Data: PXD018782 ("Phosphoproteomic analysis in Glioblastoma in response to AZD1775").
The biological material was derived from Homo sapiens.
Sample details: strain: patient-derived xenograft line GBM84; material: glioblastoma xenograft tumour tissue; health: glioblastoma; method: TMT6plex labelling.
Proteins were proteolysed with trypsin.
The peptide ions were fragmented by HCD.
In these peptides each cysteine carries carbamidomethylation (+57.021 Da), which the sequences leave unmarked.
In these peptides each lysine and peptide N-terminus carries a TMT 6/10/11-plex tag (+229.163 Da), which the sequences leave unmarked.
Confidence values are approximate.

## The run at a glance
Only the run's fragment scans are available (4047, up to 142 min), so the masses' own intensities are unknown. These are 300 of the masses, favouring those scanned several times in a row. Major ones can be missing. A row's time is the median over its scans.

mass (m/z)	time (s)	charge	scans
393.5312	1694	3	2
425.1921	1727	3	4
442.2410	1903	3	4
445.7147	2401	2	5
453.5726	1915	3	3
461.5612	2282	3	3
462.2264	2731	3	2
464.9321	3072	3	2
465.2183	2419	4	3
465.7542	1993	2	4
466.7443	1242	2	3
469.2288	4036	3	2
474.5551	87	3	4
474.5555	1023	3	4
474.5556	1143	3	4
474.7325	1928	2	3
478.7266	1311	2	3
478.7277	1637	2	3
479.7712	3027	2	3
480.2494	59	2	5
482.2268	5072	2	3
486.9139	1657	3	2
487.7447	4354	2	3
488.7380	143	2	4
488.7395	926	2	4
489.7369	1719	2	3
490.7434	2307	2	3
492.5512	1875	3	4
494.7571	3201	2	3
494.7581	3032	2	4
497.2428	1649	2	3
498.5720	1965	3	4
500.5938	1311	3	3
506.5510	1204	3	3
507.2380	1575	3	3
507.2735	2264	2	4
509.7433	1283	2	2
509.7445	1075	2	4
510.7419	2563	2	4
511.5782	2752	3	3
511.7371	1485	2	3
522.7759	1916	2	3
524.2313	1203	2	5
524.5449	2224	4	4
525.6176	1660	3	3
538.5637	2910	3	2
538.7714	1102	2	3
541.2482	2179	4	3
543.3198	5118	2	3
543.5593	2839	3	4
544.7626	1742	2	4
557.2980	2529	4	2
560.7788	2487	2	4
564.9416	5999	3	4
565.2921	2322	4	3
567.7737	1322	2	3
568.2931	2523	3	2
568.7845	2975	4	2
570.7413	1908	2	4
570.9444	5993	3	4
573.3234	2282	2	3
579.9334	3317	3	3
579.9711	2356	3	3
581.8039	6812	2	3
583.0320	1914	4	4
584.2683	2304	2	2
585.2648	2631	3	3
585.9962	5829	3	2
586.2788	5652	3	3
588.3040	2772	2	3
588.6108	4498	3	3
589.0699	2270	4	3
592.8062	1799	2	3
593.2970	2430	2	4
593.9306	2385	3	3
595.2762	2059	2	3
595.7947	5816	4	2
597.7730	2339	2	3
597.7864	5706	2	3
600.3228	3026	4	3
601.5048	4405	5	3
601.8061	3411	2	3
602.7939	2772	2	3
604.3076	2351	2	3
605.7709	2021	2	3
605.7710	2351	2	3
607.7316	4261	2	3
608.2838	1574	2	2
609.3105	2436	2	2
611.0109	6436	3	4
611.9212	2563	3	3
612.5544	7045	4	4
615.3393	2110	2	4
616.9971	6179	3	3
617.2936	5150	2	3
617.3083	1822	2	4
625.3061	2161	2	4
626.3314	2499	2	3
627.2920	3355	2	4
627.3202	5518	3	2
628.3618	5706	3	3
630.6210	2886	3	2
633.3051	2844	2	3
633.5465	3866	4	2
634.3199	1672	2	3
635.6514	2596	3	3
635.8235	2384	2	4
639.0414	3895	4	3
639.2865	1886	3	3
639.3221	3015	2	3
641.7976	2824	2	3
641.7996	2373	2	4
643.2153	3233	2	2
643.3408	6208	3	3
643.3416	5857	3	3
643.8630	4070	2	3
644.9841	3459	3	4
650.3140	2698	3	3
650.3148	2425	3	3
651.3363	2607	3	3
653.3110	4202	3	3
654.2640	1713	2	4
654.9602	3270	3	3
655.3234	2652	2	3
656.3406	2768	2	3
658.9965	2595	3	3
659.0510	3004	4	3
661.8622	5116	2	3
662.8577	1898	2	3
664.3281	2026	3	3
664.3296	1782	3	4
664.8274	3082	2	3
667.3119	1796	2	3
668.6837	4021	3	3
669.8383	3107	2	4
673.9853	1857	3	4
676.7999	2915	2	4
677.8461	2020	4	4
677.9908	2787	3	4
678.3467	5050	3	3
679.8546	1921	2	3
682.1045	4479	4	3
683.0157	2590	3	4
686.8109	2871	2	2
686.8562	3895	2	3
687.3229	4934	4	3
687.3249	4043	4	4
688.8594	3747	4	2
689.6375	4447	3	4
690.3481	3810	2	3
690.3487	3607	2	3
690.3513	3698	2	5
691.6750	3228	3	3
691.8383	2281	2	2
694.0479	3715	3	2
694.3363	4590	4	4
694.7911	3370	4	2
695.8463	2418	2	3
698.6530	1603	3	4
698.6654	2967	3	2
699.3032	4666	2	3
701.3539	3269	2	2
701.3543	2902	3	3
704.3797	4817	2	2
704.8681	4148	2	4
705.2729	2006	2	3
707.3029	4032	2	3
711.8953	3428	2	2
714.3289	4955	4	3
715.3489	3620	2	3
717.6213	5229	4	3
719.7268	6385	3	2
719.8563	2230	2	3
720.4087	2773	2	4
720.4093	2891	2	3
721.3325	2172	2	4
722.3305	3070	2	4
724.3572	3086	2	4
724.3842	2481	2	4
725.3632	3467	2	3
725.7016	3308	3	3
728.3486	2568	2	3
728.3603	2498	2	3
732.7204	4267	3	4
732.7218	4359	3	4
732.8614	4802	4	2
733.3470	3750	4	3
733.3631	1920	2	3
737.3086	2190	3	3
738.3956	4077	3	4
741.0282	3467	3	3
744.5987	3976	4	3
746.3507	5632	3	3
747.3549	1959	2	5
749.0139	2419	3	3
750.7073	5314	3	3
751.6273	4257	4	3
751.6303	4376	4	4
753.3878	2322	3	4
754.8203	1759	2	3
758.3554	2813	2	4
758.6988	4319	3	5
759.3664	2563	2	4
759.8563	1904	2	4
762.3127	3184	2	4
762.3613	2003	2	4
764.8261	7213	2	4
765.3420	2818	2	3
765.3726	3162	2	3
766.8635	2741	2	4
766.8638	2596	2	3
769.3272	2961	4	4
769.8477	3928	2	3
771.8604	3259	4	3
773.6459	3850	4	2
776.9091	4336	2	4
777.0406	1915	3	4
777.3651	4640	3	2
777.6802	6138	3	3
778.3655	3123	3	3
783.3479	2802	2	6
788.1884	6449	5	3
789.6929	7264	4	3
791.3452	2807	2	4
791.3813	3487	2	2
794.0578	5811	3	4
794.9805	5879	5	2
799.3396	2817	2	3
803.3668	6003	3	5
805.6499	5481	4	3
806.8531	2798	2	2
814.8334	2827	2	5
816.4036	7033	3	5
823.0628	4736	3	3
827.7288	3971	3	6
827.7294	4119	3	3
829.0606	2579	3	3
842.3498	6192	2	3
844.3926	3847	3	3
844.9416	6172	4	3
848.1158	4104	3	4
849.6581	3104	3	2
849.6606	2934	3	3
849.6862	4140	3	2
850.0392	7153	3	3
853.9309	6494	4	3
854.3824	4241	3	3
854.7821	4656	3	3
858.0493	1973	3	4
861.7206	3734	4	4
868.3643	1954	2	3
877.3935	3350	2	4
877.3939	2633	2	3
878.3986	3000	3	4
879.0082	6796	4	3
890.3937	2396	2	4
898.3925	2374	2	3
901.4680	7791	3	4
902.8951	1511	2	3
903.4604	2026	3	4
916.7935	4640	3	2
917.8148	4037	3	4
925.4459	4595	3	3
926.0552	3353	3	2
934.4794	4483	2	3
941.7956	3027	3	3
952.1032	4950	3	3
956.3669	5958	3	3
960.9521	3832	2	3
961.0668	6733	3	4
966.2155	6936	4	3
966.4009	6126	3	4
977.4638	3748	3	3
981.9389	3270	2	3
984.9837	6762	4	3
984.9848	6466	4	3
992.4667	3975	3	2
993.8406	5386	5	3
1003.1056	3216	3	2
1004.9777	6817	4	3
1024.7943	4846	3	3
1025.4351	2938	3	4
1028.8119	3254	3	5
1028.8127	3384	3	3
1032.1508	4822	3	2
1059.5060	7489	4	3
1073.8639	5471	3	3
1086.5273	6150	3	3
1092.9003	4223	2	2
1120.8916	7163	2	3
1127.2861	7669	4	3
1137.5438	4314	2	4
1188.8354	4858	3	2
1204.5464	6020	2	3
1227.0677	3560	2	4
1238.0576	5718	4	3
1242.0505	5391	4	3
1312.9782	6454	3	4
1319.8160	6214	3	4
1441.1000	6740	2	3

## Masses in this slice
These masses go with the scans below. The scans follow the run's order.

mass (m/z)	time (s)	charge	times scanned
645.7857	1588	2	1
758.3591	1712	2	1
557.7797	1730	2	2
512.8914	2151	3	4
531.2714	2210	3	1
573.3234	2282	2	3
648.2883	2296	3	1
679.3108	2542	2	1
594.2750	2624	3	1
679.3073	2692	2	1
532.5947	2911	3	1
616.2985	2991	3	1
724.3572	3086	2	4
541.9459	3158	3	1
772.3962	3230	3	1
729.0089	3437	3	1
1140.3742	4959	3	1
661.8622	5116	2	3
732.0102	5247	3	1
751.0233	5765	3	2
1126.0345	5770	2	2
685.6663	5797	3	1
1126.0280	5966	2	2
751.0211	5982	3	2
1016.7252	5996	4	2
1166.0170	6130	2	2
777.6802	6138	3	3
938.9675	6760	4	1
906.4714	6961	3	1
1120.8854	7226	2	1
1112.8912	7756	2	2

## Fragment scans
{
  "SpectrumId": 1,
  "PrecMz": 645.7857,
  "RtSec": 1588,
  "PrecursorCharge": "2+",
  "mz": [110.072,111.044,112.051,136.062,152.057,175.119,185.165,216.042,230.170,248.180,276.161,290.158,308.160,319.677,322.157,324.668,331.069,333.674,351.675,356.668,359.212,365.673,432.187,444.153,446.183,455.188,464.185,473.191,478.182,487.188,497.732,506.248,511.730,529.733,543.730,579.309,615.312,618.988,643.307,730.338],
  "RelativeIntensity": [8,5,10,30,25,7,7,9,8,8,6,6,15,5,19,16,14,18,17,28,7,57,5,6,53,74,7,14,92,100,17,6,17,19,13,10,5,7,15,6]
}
Rank 1: EM(ox)HSY(ph)LVS
Est. probability: 0.99
Annotation:
487.188 b5^2
478.182 b5-18^2
365.673 b4^2
356.668 b4-18^2
643.307 b3
331.069 internal SY(ph)
543.730 b6^2
579.309 b3-64
216.042 Imm-Y(ph)
230.170 cleaved tag
110.072 Imm-H
359.212 b1
730.338 b4
444.153 internal SY(ph)L
506.248 b2
615.312 a3

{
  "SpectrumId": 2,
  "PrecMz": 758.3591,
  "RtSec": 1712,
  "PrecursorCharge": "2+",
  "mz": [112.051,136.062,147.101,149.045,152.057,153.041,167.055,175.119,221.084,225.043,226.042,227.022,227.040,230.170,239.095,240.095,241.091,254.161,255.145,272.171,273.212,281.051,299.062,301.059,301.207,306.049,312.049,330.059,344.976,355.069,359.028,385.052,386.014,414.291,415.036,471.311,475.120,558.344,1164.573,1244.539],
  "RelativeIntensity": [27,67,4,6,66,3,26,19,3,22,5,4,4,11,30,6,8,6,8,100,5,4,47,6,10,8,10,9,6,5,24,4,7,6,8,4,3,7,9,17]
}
Rank 1: ALGSAQY(ph)EDPR
Est. probability: 0.98
Annotation:
272.171 y2
175.119 y1
1244.539 b9
230.170 cleaved tag
301.207 b1
255.145 y2-17
558.344 b4
414.291 b2
254.161 y2-18
273.212 a1
471.311 b3

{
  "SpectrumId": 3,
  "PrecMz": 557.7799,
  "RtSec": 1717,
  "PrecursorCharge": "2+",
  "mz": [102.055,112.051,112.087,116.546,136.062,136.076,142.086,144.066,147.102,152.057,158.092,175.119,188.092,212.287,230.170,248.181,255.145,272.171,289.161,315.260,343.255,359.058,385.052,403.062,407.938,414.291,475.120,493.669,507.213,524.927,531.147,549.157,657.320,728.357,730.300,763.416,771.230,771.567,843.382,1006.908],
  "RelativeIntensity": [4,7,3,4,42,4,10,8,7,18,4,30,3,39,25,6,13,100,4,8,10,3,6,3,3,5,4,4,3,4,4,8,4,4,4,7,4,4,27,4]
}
Rank 1: IAY(ph)ADPR
Est. probability: 0.99
Annotation:
272.171 y2
175.119 y1
843.382 b5
230.170 cleaved tag
255.145 y2-17
343.255 b1
315.260 a1
414.291 b2
657.320 b3
136.076 Imm-Y
728.357 b4
158.092 y1-17
112.087 Imm-R-17

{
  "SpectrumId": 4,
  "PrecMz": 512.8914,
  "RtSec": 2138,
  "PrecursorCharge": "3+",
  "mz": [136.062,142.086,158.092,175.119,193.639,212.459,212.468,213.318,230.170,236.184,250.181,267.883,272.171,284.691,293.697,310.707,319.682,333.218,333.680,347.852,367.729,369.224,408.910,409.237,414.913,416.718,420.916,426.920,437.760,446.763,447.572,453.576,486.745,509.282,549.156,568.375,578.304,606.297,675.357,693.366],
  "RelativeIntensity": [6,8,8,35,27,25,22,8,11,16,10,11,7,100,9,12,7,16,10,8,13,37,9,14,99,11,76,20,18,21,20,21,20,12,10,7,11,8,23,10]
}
Rank 1: no reliable match

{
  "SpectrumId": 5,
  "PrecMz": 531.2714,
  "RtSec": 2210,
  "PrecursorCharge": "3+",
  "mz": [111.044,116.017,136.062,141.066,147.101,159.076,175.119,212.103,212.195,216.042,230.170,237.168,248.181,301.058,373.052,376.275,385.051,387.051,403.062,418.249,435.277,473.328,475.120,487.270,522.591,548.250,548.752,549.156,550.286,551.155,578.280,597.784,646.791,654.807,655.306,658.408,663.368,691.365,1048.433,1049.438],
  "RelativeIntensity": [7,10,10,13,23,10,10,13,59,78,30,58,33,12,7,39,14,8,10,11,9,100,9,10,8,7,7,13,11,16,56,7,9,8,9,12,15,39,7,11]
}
Rank 1: STCIY(ph)GGAPK
Est. probability: 0.99
Annotation:
473.328 y2
216.042 Imm-Y(ph)
237.168 y2^2
578.280 b3
691.365 b4
376.275 y1
230.170 cleaved tag
663.368 a4
658.408 y5
301.058 internal Y(ph)G
418.249 b2
550.286 a3
1048.433 b7

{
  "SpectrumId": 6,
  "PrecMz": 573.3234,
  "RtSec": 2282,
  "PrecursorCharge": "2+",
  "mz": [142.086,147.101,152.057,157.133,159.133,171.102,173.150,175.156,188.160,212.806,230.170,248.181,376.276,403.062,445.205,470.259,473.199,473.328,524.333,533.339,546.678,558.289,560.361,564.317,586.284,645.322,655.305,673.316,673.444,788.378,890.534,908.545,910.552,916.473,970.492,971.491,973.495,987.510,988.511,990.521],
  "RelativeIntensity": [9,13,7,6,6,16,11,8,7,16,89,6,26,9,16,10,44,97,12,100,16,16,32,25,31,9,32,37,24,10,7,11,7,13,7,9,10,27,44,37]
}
Rank 1: no reliable match

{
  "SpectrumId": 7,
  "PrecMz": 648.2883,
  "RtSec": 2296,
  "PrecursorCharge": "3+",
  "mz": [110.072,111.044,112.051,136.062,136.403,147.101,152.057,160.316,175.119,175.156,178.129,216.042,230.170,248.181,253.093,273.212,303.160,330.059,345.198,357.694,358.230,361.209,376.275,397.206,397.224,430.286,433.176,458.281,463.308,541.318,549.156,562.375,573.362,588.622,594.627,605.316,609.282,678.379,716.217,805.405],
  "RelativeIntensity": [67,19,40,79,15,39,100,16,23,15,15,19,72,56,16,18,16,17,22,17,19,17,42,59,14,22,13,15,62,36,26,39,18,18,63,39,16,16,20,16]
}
Rank 1: DIM(ox)HDS(ph)NY(ph)VSK
Est. probability: 0.99
Annotation:
230.170 cleaved tag
110.072 Imm-H
463.308 y2
376.275 y1
562.375 y3
605.316 b3
541.318 b3-64
345.198 b1
430.286 a2
216.042 Imm-Y(ph)
805.405 y4
678.379 b4-64
458.281 b2

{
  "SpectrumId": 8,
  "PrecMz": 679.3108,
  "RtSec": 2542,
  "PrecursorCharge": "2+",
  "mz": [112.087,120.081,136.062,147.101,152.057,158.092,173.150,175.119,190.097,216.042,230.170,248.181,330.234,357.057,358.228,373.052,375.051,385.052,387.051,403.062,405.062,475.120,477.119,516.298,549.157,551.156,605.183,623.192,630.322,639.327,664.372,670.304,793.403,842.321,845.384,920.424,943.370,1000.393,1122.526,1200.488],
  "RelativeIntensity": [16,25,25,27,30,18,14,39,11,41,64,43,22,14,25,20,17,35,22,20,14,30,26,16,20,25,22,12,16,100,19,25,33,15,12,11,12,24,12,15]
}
Rank 1: QGTYGGY(ph)FR
Est. probability: 0.90
Next best: QGTY(ph)GGYFR (0.05)
These differ only in where the modification sits.
Annotation under the best match:
230.170 cleaved tag
216.042 Imm-Y(ph)
175.119 y1
793.403 b6
670.304 parent-18^2
358.228 b1
120.081 Imm-F
1000.393 y8
330.234 a1
158.092 y1-17
516.298 b3
112.087 Imm-R-17
630.322 parent-98^2
842.321 y6
943.370 y7

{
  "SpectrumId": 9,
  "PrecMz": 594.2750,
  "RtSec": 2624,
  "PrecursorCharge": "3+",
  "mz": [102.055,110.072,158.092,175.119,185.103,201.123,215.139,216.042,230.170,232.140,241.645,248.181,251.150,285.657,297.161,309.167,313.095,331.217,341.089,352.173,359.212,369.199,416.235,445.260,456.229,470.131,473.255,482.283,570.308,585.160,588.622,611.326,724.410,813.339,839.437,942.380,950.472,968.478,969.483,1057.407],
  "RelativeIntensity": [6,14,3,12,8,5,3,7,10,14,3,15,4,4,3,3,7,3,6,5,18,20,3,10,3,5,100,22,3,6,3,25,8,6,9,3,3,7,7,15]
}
Rank 1: ENPY(ph)EDIELHGR
Est. probability: 0.99
Annotation:
473.255 b2
611.326 y5
482.283 y4
369.199 y3
359.212 b1
1057.407 b6
110.072 Imm-H
232.140 y2
175.119 y1
445.260 a2
230.170 cleaved tag
839.437 y7
724.410 y6
185.103 y3^2
216.042 Imm-Y(ph)
969.483 y8 iso1
313.095 internal PY(ph)-28
968.478 y8
102.055 Imm-E
585.160 internal PY(ph)ED
813.339 b4
341.089 internal PY(ph)
470.131 internal PY(ph)E
352.173 y3-17
251.150 internal LH
570.308 b3
331.217 a1
950.472 y8-18
241.645 y4^2
297.161 y5-18^2
456.229 b2-17
942.380 b5
158.092 y1-17

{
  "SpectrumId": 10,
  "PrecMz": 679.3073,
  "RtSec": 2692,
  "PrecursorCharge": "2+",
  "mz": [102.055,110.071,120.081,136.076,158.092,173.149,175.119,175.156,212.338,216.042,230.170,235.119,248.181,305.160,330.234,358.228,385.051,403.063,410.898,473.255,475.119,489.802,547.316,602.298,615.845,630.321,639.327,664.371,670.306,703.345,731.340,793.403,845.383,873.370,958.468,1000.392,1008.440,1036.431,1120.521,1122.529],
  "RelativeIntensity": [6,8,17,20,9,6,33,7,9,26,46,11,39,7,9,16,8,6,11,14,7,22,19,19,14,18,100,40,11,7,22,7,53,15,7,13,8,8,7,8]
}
The same precursor as scan 8, but 3 min later. A modification may sit on another residue here, which would move the fragments between the two sites. Shared peaks include that scan's b1, y1 and y8.
Rank 1: QGTY(ph)GGYFR
Est. probability: 0.70
Next best: QGTYGGY(ph)FR (0.15)
These differ only in where the modification sits.
Annotation under the best match:
230.170 cleaved tag
175.119 y1
216.042 Imm-Y(ph)
136.076 Imm-Y
630.321 parent-98^2
120.081 Imm-F
358.228 b1
873.370 b6
1000.392 y8
670.306 parent-18^2
330.234 a1
158.092 y1-17
1036.431 b7
1008.440 a7
305.160 y2-17

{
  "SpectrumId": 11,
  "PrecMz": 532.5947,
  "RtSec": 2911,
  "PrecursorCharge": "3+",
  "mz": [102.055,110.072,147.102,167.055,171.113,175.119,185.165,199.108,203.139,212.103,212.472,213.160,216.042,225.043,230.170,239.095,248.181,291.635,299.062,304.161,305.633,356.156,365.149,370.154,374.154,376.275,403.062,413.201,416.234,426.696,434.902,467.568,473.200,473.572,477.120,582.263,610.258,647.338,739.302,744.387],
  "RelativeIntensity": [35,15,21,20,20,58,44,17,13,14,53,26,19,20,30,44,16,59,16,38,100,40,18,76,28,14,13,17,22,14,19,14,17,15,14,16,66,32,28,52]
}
Rank 1: Y(ph)HELPTLEER
Est. probability: 0.99
Annotation:
305.633 b2^2
370.154 b3^2
610.258 b2
175.119 y1
744.387 y6
304.161 y2
102.055 Imm-E
647.338 y5
230.170 cleaved tag
739.302 b3
171.113 internal PT-28
216.042 Imm-Y(ph)
199.108 internal PT
473.200 b1
582.263 a2
110.072 Imm-H
426.696 b4^2

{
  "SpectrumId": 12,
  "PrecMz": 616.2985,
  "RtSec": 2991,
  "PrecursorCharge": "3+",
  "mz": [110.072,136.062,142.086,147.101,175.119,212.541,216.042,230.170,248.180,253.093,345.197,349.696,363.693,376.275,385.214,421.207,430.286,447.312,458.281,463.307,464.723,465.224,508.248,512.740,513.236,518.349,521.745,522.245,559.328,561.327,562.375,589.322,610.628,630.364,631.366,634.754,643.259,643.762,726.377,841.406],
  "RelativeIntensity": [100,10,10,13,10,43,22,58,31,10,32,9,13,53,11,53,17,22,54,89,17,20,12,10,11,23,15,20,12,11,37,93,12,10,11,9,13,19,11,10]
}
Relative to scan 7, this peptide measures about 95.97 Da lighter. Shared peaks include that scan's b1, b2, y1, y2 and y3.
Rank 1: DIMHDSNY(ph)VSK
Est. probability: 0.98
Annotation:
110.072 Imm-H
589.322 b3
463.307 y2
230.170 cleaved tag
458.281 b2
421.207 b5^2
376.275 y1
562.375 y3
345.197 b1
216.042 Imm-Y(ph)
643.762 b8^2 iso1
464.723 b6^2
430.286 a2
521.745 b7^2
643.259 b8^2
363.693 b4^2
610.628 parent-17^3
726.377 b4
513.236 b7-17^2
561.327 a3
841.406 b5
512.740 b7-18^2
253.093 internal HD

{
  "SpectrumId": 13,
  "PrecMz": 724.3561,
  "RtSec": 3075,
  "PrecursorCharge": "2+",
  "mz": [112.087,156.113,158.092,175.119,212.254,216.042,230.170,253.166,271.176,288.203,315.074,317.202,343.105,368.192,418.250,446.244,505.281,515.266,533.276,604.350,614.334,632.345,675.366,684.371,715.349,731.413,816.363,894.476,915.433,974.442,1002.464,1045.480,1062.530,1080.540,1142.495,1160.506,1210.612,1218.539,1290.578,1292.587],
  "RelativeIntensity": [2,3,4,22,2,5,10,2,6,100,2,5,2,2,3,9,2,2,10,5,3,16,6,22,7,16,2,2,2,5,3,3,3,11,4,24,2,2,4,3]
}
Rank 1: SESVVY(ph)ADIR
Est. probability: 0.99
Annotation:
288.203 y2
1160.506 b8
175.119 y1
731.413 b5
632.345 b4
230.170 cleaved tag
533.276 b3
446.244 b2
715.349 parent-18^2
271.176 y2-17
675.366 parent-98^2
317.202 b1
604.350 a4
974.442 b6
216.042 Imm-Y(ph)
1142.495 b8-18
158.092 y1-17
1002.464 y8
614.334 b4-18
1045.480 b7
418.250 a2
315.074 internal Y(ph)A
505.281 a3
816.363 y6
343.105 internal VY(ph)
515.266 b3-18
112.087 Imm-R-17
915.433 y7

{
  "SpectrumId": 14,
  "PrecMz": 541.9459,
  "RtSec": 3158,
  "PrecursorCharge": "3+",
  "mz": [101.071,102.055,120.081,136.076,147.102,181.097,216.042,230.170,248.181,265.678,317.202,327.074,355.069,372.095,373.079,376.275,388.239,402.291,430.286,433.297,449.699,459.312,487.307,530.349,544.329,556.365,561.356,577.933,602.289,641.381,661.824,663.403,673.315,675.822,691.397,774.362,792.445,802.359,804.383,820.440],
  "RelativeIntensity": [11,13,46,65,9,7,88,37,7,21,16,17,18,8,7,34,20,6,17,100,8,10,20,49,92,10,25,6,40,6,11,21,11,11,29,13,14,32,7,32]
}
Rank 1: SAVGFEY(ph)QGK
Est. probability: 0.99
Annotation:
433.297 y2
544.329 b4
216.042 Imm-Y(ph)
136.076 Imm-Y
120.081 Imm-F
230.170 cleaved tag
376.275 y1
820.440 b6
691.397 b5
561.356 y3
663.403 a5
487.307 b3
388.239 b2
355.069 internal EY(ph)-18
317.202 b1
792.445 a6
102.055 Imm-E
101.071 Imm-Q
459.312 a3
372.095 internal Y(ph)Q
373.079 internal EY(ph)
804.383 y4

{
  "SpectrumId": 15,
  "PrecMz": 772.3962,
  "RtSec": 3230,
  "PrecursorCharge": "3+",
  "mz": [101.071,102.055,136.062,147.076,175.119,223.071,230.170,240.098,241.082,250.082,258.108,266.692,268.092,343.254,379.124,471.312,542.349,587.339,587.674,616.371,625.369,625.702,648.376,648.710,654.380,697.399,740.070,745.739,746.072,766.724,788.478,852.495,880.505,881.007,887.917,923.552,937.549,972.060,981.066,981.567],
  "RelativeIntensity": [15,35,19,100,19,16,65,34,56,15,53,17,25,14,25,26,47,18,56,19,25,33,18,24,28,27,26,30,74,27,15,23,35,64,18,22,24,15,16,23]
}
Rank 1: LGAAPEEESAY(ph)VAGEKR
Est. probability: 0.85
Next best: LGAAPEEES(ph)AYVAGEKR (0.05)
These differ only in where the modification sits.
Annotation under the best match:
230.170 cleaved tag
542.349 b4
102.055 Imm-E
766.724 parent-17^3
471.312 b3
175.119 y1
266.692 y2^2
343.254 b1

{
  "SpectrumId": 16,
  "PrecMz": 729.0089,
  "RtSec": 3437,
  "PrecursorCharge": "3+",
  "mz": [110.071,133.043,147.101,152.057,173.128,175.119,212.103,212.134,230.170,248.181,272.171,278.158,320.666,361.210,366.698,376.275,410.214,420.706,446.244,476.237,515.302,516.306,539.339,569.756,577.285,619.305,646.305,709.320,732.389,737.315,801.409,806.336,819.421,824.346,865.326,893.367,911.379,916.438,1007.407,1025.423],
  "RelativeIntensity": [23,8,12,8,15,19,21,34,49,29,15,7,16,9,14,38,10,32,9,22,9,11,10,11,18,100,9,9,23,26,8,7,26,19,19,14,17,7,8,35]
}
Rank 1: MDTCSSNLNNSIY(ph)K
Est. probability: 0.99
Annotation:
619.305 y2
230.170 cleaved tag
376.275 y1
1025.423 b7
737.315 b4
819.421 y4
732.389 y3
476.237 b2
824.346 b5
577.285 b3
911.379 b6
366.698 y3^2
893.367 b6-18
410.214 y4^2
361.210 b1
709.320 a4
1007.407 b7-18
133.043 Imm-C(cam)
801.409 y4-18
806.336 b5-18
916.438 y5-17

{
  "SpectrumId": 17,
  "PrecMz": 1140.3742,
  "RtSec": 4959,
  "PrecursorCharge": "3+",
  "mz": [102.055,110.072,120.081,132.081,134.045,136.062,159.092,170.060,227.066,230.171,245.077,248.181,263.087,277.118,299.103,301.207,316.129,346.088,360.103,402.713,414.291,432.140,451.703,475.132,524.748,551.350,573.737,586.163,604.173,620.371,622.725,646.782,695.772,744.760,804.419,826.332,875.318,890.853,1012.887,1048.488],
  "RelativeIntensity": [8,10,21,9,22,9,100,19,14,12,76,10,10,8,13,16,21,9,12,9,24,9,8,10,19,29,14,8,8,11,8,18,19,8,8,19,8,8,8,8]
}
Rank 1: AIHS(ph)S(ph)DEDEDEDDEEDFEDDDEWED
Est. probability: 0.90
Annotation:
159.092 Imm-W
245.077 y2-18
551.350 b3
414.291 b2
134.045 y1
316.129 internal EW
120.081 Imm-F
695.772 b10-98^2
301.207 b1
573.737 b8-98^2
230.171 cleaved tag
360.103 internal DED
620.371 b4-98
475.132 internal DEDD
263.087 y2
110.072 Imm-H
346.088 internal DDD
102.055 Imm-E
622.725 b8^2
744.760 b10^2
451.703 b6-98^2
277.118 internal FE
875.318 b13-98^2

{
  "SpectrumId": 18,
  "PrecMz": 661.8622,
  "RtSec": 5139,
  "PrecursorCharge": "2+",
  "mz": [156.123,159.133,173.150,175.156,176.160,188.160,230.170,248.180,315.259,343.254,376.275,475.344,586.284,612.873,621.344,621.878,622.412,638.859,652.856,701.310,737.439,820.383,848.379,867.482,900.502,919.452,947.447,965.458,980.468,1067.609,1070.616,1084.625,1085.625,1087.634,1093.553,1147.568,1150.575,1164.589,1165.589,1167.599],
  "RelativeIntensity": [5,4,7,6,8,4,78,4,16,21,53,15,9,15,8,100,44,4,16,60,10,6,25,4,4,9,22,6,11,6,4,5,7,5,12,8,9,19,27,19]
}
Rank 1: DGM(ox)APMVK
Est. probability: 0.40
Next best: DGMAPM(ox)VK (0.10); another sequence or form (0.50)
These differ only in where the modification sits.
Annotation under the best match:
230.170 cleaved tag
376.275 y1
848.379 b6
947.447 b7
652.856 parent-18^2
475.344 y2
919.452 a7

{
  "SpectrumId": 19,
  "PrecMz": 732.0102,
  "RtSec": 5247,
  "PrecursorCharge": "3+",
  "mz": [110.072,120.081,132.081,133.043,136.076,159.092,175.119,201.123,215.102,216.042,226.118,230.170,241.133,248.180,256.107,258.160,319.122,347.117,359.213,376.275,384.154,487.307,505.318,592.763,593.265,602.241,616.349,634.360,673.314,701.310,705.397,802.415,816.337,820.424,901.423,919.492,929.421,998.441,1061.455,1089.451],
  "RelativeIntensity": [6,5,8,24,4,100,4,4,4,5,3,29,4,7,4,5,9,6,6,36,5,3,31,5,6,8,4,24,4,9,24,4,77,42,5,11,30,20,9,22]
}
Rank 1: EY(ph)VDICWVDAEEK
Est. probability: 0.99
Annotation:
159.092 Imm-W
816.337 b4
820.424 y5
376.275 y1
505.318 y2
929.421 b5
230.170 cleaved tag
634.360 y3
133.043 Imm-C(cam)
705.397 y4
1089.451 b6
919.492 y6
1061.455 a6
701.310 b3
319.122 internal CW-28
602.241 b2
347.117 internal CW
359.213 b1
901.423 a5
216.042 Imm-Y(ph)
136.076 Imm-Y
673.314 a3
215.102 internal VD
616.349 y3-18
802.415 y5-18
487.307 y2-18

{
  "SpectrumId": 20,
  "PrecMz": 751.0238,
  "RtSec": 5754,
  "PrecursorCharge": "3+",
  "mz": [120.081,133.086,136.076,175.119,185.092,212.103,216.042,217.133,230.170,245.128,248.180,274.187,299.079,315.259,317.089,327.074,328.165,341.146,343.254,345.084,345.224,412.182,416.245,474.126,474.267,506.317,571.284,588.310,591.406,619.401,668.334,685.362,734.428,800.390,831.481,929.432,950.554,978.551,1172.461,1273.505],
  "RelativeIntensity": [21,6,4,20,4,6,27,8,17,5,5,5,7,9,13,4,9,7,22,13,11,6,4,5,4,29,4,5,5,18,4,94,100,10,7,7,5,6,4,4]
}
Rank 1: IYIDPFTY(ph)EDPNEAVR
Est. probability: 0.99
Annotation:
734.428 b4
685.362 y6
506.317 b2
216.042 Imm-Y(ph)
343.254 b1
120.081 Imm-F
175.119 y1
619.401 b3
230.170 cleaved tag
345.084 internal TY(ph)
317.089 internal TY(ph)-28
345.224 y3
800.390 y7
315.259 a1
217.133 internal PF-28
929.432 y8
831.481 b5
341.146 internal PNE
212.103 internal PN
412.182 internal PNEA
978.551 b6
588.310 y5
474.126 internal TY(ph)E
274.187 y2
950.554 a6
591.406 a3
245.128 internal PF
327.074 internal TY(ph)-18
1172.461 y9
668.334 y6-17
474.267 y4
136.076 Imm-Y
571.284 y5-17
1273.505 y10

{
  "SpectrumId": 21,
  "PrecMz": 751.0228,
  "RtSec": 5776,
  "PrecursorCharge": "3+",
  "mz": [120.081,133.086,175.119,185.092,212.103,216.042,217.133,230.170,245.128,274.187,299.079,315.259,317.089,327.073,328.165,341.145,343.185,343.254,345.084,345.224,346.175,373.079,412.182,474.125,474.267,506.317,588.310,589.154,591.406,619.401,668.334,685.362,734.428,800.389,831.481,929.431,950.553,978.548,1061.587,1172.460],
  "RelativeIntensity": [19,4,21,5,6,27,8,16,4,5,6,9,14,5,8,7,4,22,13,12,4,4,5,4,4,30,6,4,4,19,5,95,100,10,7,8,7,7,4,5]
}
The same precursor as scan 20 and at about the same time. Shared peaks include that scan's y2, y3, y4, y5, y6, y7, y8 and y9.
Rank 1: IYIDPFTY(ph)EDPNEAVR
Est. probability: 0.98
Annotation:
734.428 b4
685.362 y6
506.317 b2
216.042 Imm-Y(ph)
343.254 b1
175.119 y1
120.081 Imm-F
619.401 b3
230.170 cleaved tag
317.089 internal TY(ph)-28
345.084 internal TY(ph)
345.224 y3
800.389 y7
315.259 a1
328.165 internal PFT-18
929.431 y8
217.133 internal PF-28
831.481 b5
978.548 b6
341.145 internal PNE
950.553 a6
212.103 internal PN
588.310 y5
274.187 y2
412.182 internal PNEA
668.334 y6-17
327.073 internal TY(ph)-18
1172.460 y9
245.128 internal PF
591.406 a3
343.185 y6^2
1061.587 b7-18
373.079 internal Y(ph)E
589.154 internal TY(ph)ED
474.125 internal TY(ph)E
474.267 y4
346.175 internal PFT

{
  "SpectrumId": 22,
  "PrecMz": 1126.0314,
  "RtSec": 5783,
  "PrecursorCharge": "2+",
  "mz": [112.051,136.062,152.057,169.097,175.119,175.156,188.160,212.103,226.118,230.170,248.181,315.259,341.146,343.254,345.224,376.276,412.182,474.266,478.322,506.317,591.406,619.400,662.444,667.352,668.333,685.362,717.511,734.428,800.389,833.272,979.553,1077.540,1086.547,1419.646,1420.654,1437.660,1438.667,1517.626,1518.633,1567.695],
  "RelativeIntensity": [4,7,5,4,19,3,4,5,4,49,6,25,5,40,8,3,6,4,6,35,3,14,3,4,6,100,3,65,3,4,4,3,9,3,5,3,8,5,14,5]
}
The same neutral mass as scan 20, at another charge and at about the same time. A modification may sit on another residue here, which would move the fragments between the two sites. Recurring here: that scan's b2, b3, b4, y1, y3, y4, y6 and y7.
Rank 1: IYIDPFT(ph)YEDPNEAVR
Est. probability: 0.65
Next best: IYIDPFTY(ph)EDPNEAVR (0.35)
These differ only in where the modification sits.
Annotation under the best match:
685.362 y6
734.428 b4
230.170 cleaved tag
343.254 b1
506.317 b2
315.259 a1
175.119 y1
619.400 b3
345.224 y3
668.333 y6-17
478.322 a2
412.182 internal PNEA
212.103 internal PN
341.146 internal PNE
1517.626 y12
1420.654 y12-98 iso1
474.266 y4
833.272 internal PFT(ph)YED
667.352 y6-18
591.406 a3
800.389 y7
1419.646 y12-98

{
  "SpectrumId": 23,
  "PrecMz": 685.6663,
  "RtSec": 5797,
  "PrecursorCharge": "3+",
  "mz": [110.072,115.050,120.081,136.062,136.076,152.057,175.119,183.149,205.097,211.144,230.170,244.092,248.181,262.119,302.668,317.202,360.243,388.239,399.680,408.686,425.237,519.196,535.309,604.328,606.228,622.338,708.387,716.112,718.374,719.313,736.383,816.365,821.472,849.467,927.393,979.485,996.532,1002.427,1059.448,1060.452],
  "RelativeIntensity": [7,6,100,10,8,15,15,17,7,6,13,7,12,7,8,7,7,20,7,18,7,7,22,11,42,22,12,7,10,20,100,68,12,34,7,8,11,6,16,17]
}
Rank 1: SAFSNLFGGEPLSY(ph)TR
Est. probability: 0.99
Annotation:
736.383 b5
120.081 Imm-F
816.365 y6
606.228 y4
849.467 b6
622.338 b4
535.309 b3
719.313 y5
388.239 b2
408.686 y6^2
183.149 internal PL-28
1060.452 y9 iso1
1059.448 y9
175.119 y1
230.170 cleaved tag
821.472 a6
708.387 a5
996.532 b7
604.328 b4-18
718.374 b5-18
136.076 Imm-Y
519.196 y3
205.097 internal FG
262.119 internal FGG
317.202 b1
244.092 internal GGE
360.243 a2
927.393 y7-18
399.680 y6-18^2
115.050 internal GG
211.144 internal PL
1002.427 y8

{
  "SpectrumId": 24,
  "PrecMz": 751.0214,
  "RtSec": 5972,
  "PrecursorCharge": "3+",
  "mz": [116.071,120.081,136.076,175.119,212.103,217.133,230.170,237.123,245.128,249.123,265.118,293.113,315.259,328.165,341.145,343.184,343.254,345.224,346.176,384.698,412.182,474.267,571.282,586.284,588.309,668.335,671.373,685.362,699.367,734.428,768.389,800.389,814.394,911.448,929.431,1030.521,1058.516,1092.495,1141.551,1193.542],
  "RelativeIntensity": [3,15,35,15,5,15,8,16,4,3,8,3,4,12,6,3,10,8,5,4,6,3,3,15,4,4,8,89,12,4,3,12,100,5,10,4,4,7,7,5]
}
The same precursor as scan 21, but 3 min later. A modification may sit on another residue here, which would move the fragments between the two sites. The peaks in common include scan 21's y1, y3, y4, y5, y6, y6^2, y7 and y8.
Rank 1: IY(ph)IDPFTYEDPNEAVR
Est. probability: 0.99
Annotation:
814.394 b4
685.362 y6
136.076 Imm-Y
237.123 internal TY-28
175.119 y1
586.284 b2
217.133 internal PF-28
120.081 Imm-F
800.389 y7
699.367 b3
328.165 internal PFT-18
929.431 y8
343.254 b1
345.224 y3
265.118 internal TY
671.373 a3
230.170 cleaved tag
1141.551 b7-18
1092.495 y9
341.145 internal PNE
412.182 internal PNEA
1193.542 y10
212.103 internal PN
346.176 internal PFT
911.448 b5
1058.516 b6
315.259 a1
668.335 y6-17
245.128 internal PF
588.309 y5
1030.521 a6
293.113 internal YE
249.123 internal FT
474.267 y4
343.184 y6^2
571.282 y5-17

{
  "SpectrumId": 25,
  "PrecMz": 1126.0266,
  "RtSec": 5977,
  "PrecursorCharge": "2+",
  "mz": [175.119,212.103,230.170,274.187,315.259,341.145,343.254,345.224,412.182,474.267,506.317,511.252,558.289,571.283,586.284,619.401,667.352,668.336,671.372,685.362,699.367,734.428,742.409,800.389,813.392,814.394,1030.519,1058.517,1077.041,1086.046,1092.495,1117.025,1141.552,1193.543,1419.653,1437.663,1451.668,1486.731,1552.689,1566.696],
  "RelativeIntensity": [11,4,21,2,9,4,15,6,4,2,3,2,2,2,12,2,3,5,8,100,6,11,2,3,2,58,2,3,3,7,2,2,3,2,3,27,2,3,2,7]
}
Same neutral mass as scan 24, at another charge and at about the same time. The peaks in common include that scan's b6, y1, y3, y4, y6, y7, y9 and y10.
Rank 1: IY(ph)IDPFTYEDPNEAVR
Est. probability: 0.99
Annotation:
685.362 y6
814.394 b4
1437.663 y12
230.170 cleaved tag
343.254 b1
586.284 b2
175.119 y1
315.259 a1
671.372 a3
1566.696 b10
345.224 y3
699.367 b3
668.336 y6-17
341.145 internal PNE
412.182 internal PNEA
212.103 internal PN
800.389 y7
667.352 y6-18
1077.041 parent-98^2
1141.552 b7-18
1419.653 y12-18
1058.517 b6
1552.689 y13
1092.495 y9
571.283 y5-17
558.289 a2
1193.543 y10
1117.025 parent-18^2
1451.668 b9
511.252 internal PNEAV
1030.519 a6
274.187 y2
474.267 y4

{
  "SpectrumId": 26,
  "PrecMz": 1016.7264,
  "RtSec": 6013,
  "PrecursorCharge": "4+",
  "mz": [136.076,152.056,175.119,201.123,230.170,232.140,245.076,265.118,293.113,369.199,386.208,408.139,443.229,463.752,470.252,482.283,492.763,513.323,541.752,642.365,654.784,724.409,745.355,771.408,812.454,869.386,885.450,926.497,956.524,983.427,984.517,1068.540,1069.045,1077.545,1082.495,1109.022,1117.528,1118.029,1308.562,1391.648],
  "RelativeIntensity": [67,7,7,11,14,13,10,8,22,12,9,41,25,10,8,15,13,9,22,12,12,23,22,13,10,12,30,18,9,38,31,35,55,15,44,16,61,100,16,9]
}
Relative to scan 9, this peptide measures about 2283.07 Da heavier. The peaks in common include scan 9's y1, y2, y3, y4 and y6.
Rank 1: TLS(ph)EENVYEDILDPPMKENPY(ph)EDIELHGR
Est. probability: 0.55
Next best: T(ph)LSEENVYEDILDPPMKENPY(ph)EDIELHGR (0.30)
These differ only in where the modification sits.
Annotation under the best match:
1118.029 y16^2 iso1
136.076 Imm-Y
1117.528 y16^2
1082.495 b7
408.139 internal YED
983.427 b6
984.517 b7-98
885.450 b6-98
724.409 y6
745.355 y16^3
293.113 internal YE
926.497 internal PPMKEN
1308.562 y10
1109.022 y16-17^2
482.283 y4
230.170 cleaved tag
771.408 b5-98
232.140 y2
654.784 y10^2
369.199 y3
869.386 b5
642.365 b4-98
245.076 internal ED
812.454 internal PPMKE
1391.648 b10-98
513.323 b3-98
265.118 internal YE-28
175.119 y1

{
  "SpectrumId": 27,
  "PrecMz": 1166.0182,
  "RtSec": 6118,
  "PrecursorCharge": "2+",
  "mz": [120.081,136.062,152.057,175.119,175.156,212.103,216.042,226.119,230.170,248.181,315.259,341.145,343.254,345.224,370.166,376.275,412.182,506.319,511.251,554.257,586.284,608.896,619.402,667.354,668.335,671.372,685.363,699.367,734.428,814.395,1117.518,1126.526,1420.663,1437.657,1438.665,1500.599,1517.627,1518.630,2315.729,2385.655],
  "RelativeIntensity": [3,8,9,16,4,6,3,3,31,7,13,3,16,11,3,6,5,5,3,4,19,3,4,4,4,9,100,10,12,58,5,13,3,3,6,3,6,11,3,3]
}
Against scan 20, this peptide measures about 79.97 Da heavier. Shared peaks include scan 20's b1, y1, y3 and y6. Shifted by that mass: that scan's b2 to 586.284, b3 to 699.367, b4 to 814.395.
Rank 1: IY(ph)IDPFTY(ph)EDPNEAVR
Est. probability: 0.85
Next best: another sequence or form (0.15)
Annotation:
685.363 y6
814.395 b4
230.170 cleaved tag
586.284 b2
175.119 y1
343.254 b1
315.259 a1
345.224 y3
699.367 b3
671.372 a3
212.103 internal PN
1517.627 y12
412.182 internal PNEA
668.335 y6-17
667.354 y6-18
216.042 Imm-Y(ph)
120.081 Imm-F
341.145 internal PNE
511.251 internal PNEAV
1500.599 y12-17

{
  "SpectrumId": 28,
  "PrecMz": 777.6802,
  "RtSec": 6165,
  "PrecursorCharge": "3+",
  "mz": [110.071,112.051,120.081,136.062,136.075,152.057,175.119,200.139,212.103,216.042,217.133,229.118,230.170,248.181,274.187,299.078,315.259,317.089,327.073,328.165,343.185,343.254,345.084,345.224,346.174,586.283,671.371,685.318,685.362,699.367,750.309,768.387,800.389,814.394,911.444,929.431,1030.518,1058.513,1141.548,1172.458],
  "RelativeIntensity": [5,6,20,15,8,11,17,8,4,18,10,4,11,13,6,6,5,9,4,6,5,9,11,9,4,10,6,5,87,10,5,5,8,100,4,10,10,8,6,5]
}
Same neutral mass as scan 27, in a different charge state. Shared peaks include scan 27's b1, b2, b3, b4, y1, y3 and y6.
Rank 1: IY(ph)IDPFTY(ph)EDPNEAVR
Est. probability: 0.98
Annotation:
814.394 b4
685.362 y6
120.081 Imm-F
216.042 Imm-Y(ph)
175.119 y1
345.084 internal TY(ph)
230.170 cleaved tag
586.283 b2
929.431 y8
1030.518 a6
699.367 b3
317.089 internal TY(ph)-28
345.224 y3
343.254 b1
1058.513 b6
800.389 y7
136.075 Imm-Y
1141.548 b7-18
328.165 internal PFT-18
671.371 a3
274.187 y2
343.185 y6^2
1172.458 y9
750.309 y12-18^2
315.259 a1
212.103 internal PN
346.174 internal PFT
327.073 internal TY(ph)-18
911.444 b5
229.118 internal ID

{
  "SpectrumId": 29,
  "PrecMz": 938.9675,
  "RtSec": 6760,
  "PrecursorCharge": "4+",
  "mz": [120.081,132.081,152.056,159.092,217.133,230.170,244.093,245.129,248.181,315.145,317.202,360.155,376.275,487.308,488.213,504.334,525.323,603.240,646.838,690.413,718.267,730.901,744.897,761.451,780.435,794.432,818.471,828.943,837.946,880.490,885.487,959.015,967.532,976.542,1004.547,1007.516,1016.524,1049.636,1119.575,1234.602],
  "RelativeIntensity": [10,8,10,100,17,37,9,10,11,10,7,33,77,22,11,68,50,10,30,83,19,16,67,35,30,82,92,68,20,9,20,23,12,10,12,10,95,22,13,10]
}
Rank 1: SFIKDY(ph)PVVSIEDPFDQDDWGAWQK
Est. probability: 0.99
Annotation:
159.092 Imm-W
1016.524 b13^2
818.471 y5
690.413 y3
794.432 b9^2
376.275 y1
504.334 y2
828.943 b10-18^2
744.897 b8^2
525.323 b5^2
230.170 cleaved tag
761.451 y4
360.155 internal DPF
646.838 b6^2
959.015 b12^2
487.308 y2-17
1049.636 b5
837.946 b10^2
885.487 b11-18^2
718.267 internal PFDQDD
217.133 internal PF-28
1119.575 y7
1004.547 y6
488.213 internal PFDQ
1007.516 b13-18^2
120.081 Imm-F
315.145 internal WQ
1234.602 y8
245.129 internal PF
603.240 internal PFDQD
244.093 internal DQ
317.202 b1

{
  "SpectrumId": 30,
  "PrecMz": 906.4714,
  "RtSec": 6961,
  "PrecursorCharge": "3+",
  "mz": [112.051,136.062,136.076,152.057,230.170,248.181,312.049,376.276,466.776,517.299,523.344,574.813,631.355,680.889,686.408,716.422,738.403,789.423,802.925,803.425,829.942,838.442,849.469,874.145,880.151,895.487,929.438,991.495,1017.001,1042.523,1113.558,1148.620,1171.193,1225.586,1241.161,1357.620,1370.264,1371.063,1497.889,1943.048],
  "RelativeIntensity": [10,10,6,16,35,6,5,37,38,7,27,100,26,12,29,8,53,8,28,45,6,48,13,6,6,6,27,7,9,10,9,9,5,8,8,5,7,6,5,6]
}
Rank 1: ETKDTDIVDEAIY(ph)YFK
Est. probability: 0.98
Annotation:
574.813 b6^2
738.403 b9^2
838.442 b11^2
803.425 b10^2 iso1
466.776 b4^2
376.276 y1
230.170 cleaved tag
686.408 y3
802.925 b10^2
523.344 y2
929.438 y4
631.355 b7^2
680.889 b8^2
1042.523 y5
1113.558 y6
1148.620 b6
517.299 b5^2
136.076 Imm-Y
1357.620 y8

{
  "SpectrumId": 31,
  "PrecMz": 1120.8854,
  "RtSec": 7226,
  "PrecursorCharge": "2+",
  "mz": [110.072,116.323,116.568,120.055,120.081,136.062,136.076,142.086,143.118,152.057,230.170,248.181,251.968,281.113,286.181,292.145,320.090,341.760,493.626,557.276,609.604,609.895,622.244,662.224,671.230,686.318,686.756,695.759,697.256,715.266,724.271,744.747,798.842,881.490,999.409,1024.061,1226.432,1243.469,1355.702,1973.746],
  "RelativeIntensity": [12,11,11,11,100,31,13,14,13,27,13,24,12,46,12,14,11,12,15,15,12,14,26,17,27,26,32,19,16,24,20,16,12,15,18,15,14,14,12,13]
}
Rank 1: EES(ph)EES(ph)DEDM(ox)GFGLFD
Est. probability: 0.90
Annotation:
120.081 Imm-F
281.113 y2
686.318 b4-98
557.276 b3-98
1226.432 b8-98
230.170 cleaved tag
320.090 internal DM(ox)G

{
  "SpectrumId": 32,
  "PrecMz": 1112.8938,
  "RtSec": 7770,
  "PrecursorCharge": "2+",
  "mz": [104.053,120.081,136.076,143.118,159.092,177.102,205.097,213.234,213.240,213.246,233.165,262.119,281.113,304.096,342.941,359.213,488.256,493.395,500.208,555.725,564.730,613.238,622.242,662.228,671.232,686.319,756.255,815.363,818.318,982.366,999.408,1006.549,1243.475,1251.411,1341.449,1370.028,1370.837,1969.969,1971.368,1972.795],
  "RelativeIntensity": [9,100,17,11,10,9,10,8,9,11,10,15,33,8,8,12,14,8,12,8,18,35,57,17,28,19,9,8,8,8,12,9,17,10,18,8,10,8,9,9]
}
Rank 1: EES(ph)EES(ph)DEDMGFGLFD
Est. probability: 0.90
Annotation:
120.081 Imm-F
281.113 y2
686.319 b4-98
1341.449 b9-98
262.119 internal GFG
488.256 b2
359.213 b1
104.053 Imm-M
815.363 b5-98
982.366 b6-98
304.096 internal DMG

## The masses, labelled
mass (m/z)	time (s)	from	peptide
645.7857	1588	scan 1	EM(ox)HSY(ph)LVS
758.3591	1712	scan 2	ALGSAQY(ph)EDPR
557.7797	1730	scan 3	IAY(ph)ADPR
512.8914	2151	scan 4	unknown
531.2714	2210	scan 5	STCIY(ph)GGAPK
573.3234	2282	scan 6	unknown
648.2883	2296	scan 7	DIM(ox)HDS(ph)NY(ph)VSK
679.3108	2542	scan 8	QGTYGGY(ph)FR (site uncertain)
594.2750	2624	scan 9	ENPY(ph)EDIELHGR
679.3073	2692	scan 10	QGTY(ph)GGYFR (site uncertain)
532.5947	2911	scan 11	Y(ph)HELPTLEER
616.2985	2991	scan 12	DIMHDSNY(ph)VSK
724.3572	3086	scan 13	SESVVY(ph)ADIR
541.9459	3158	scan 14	SAVGFEY(ph)QGK
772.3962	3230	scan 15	LGAAPEEESAY(ph)VAGEKR (site uncertain)
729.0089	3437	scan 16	MDTCSSNLNNSIY(ph)K
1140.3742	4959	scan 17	AIHS(ph)S(ph)DEDEDEDDEEDFEDDDEWED
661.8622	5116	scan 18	DGM(ox)APMVK (only a guess)
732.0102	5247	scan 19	EY(ph)VDICWVDAEEK
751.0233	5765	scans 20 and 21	IYIDPFTY(ph)EDPNEAVR
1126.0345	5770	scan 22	IYIDPFT(ph)YEDPNEAVR (site uncertain)
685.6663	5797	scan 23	SAFSNLFGGEPLSY(ph)TR
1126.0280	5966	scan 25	IY(ph)IDPFTYEDPNEAVR
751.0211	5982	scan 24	IY(ph)IDPFTYEDPNEAVR
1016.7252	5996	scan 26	TLS(ph)EENVYEDILDPPMKENPY(ph)EDIELHGR (site uncertain)
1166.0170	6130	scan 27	IY(ph)IDPFTY(ph)EDPNEAVR
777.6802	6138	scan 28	IY(ph)IDPFTY(ph)EDPNEAVR
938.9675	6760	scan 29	SFIKDY(ph)PVVSIEDPFDQDDWGAWQK
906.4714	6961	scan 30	ETKDTDIVDEAIY(ph)YFK
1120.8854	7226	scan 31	EES(ph)EES(ph)DEDM(ox)GFGLFD
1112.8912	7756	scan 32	EES(ph)EES(ph)DEDMGFGLFD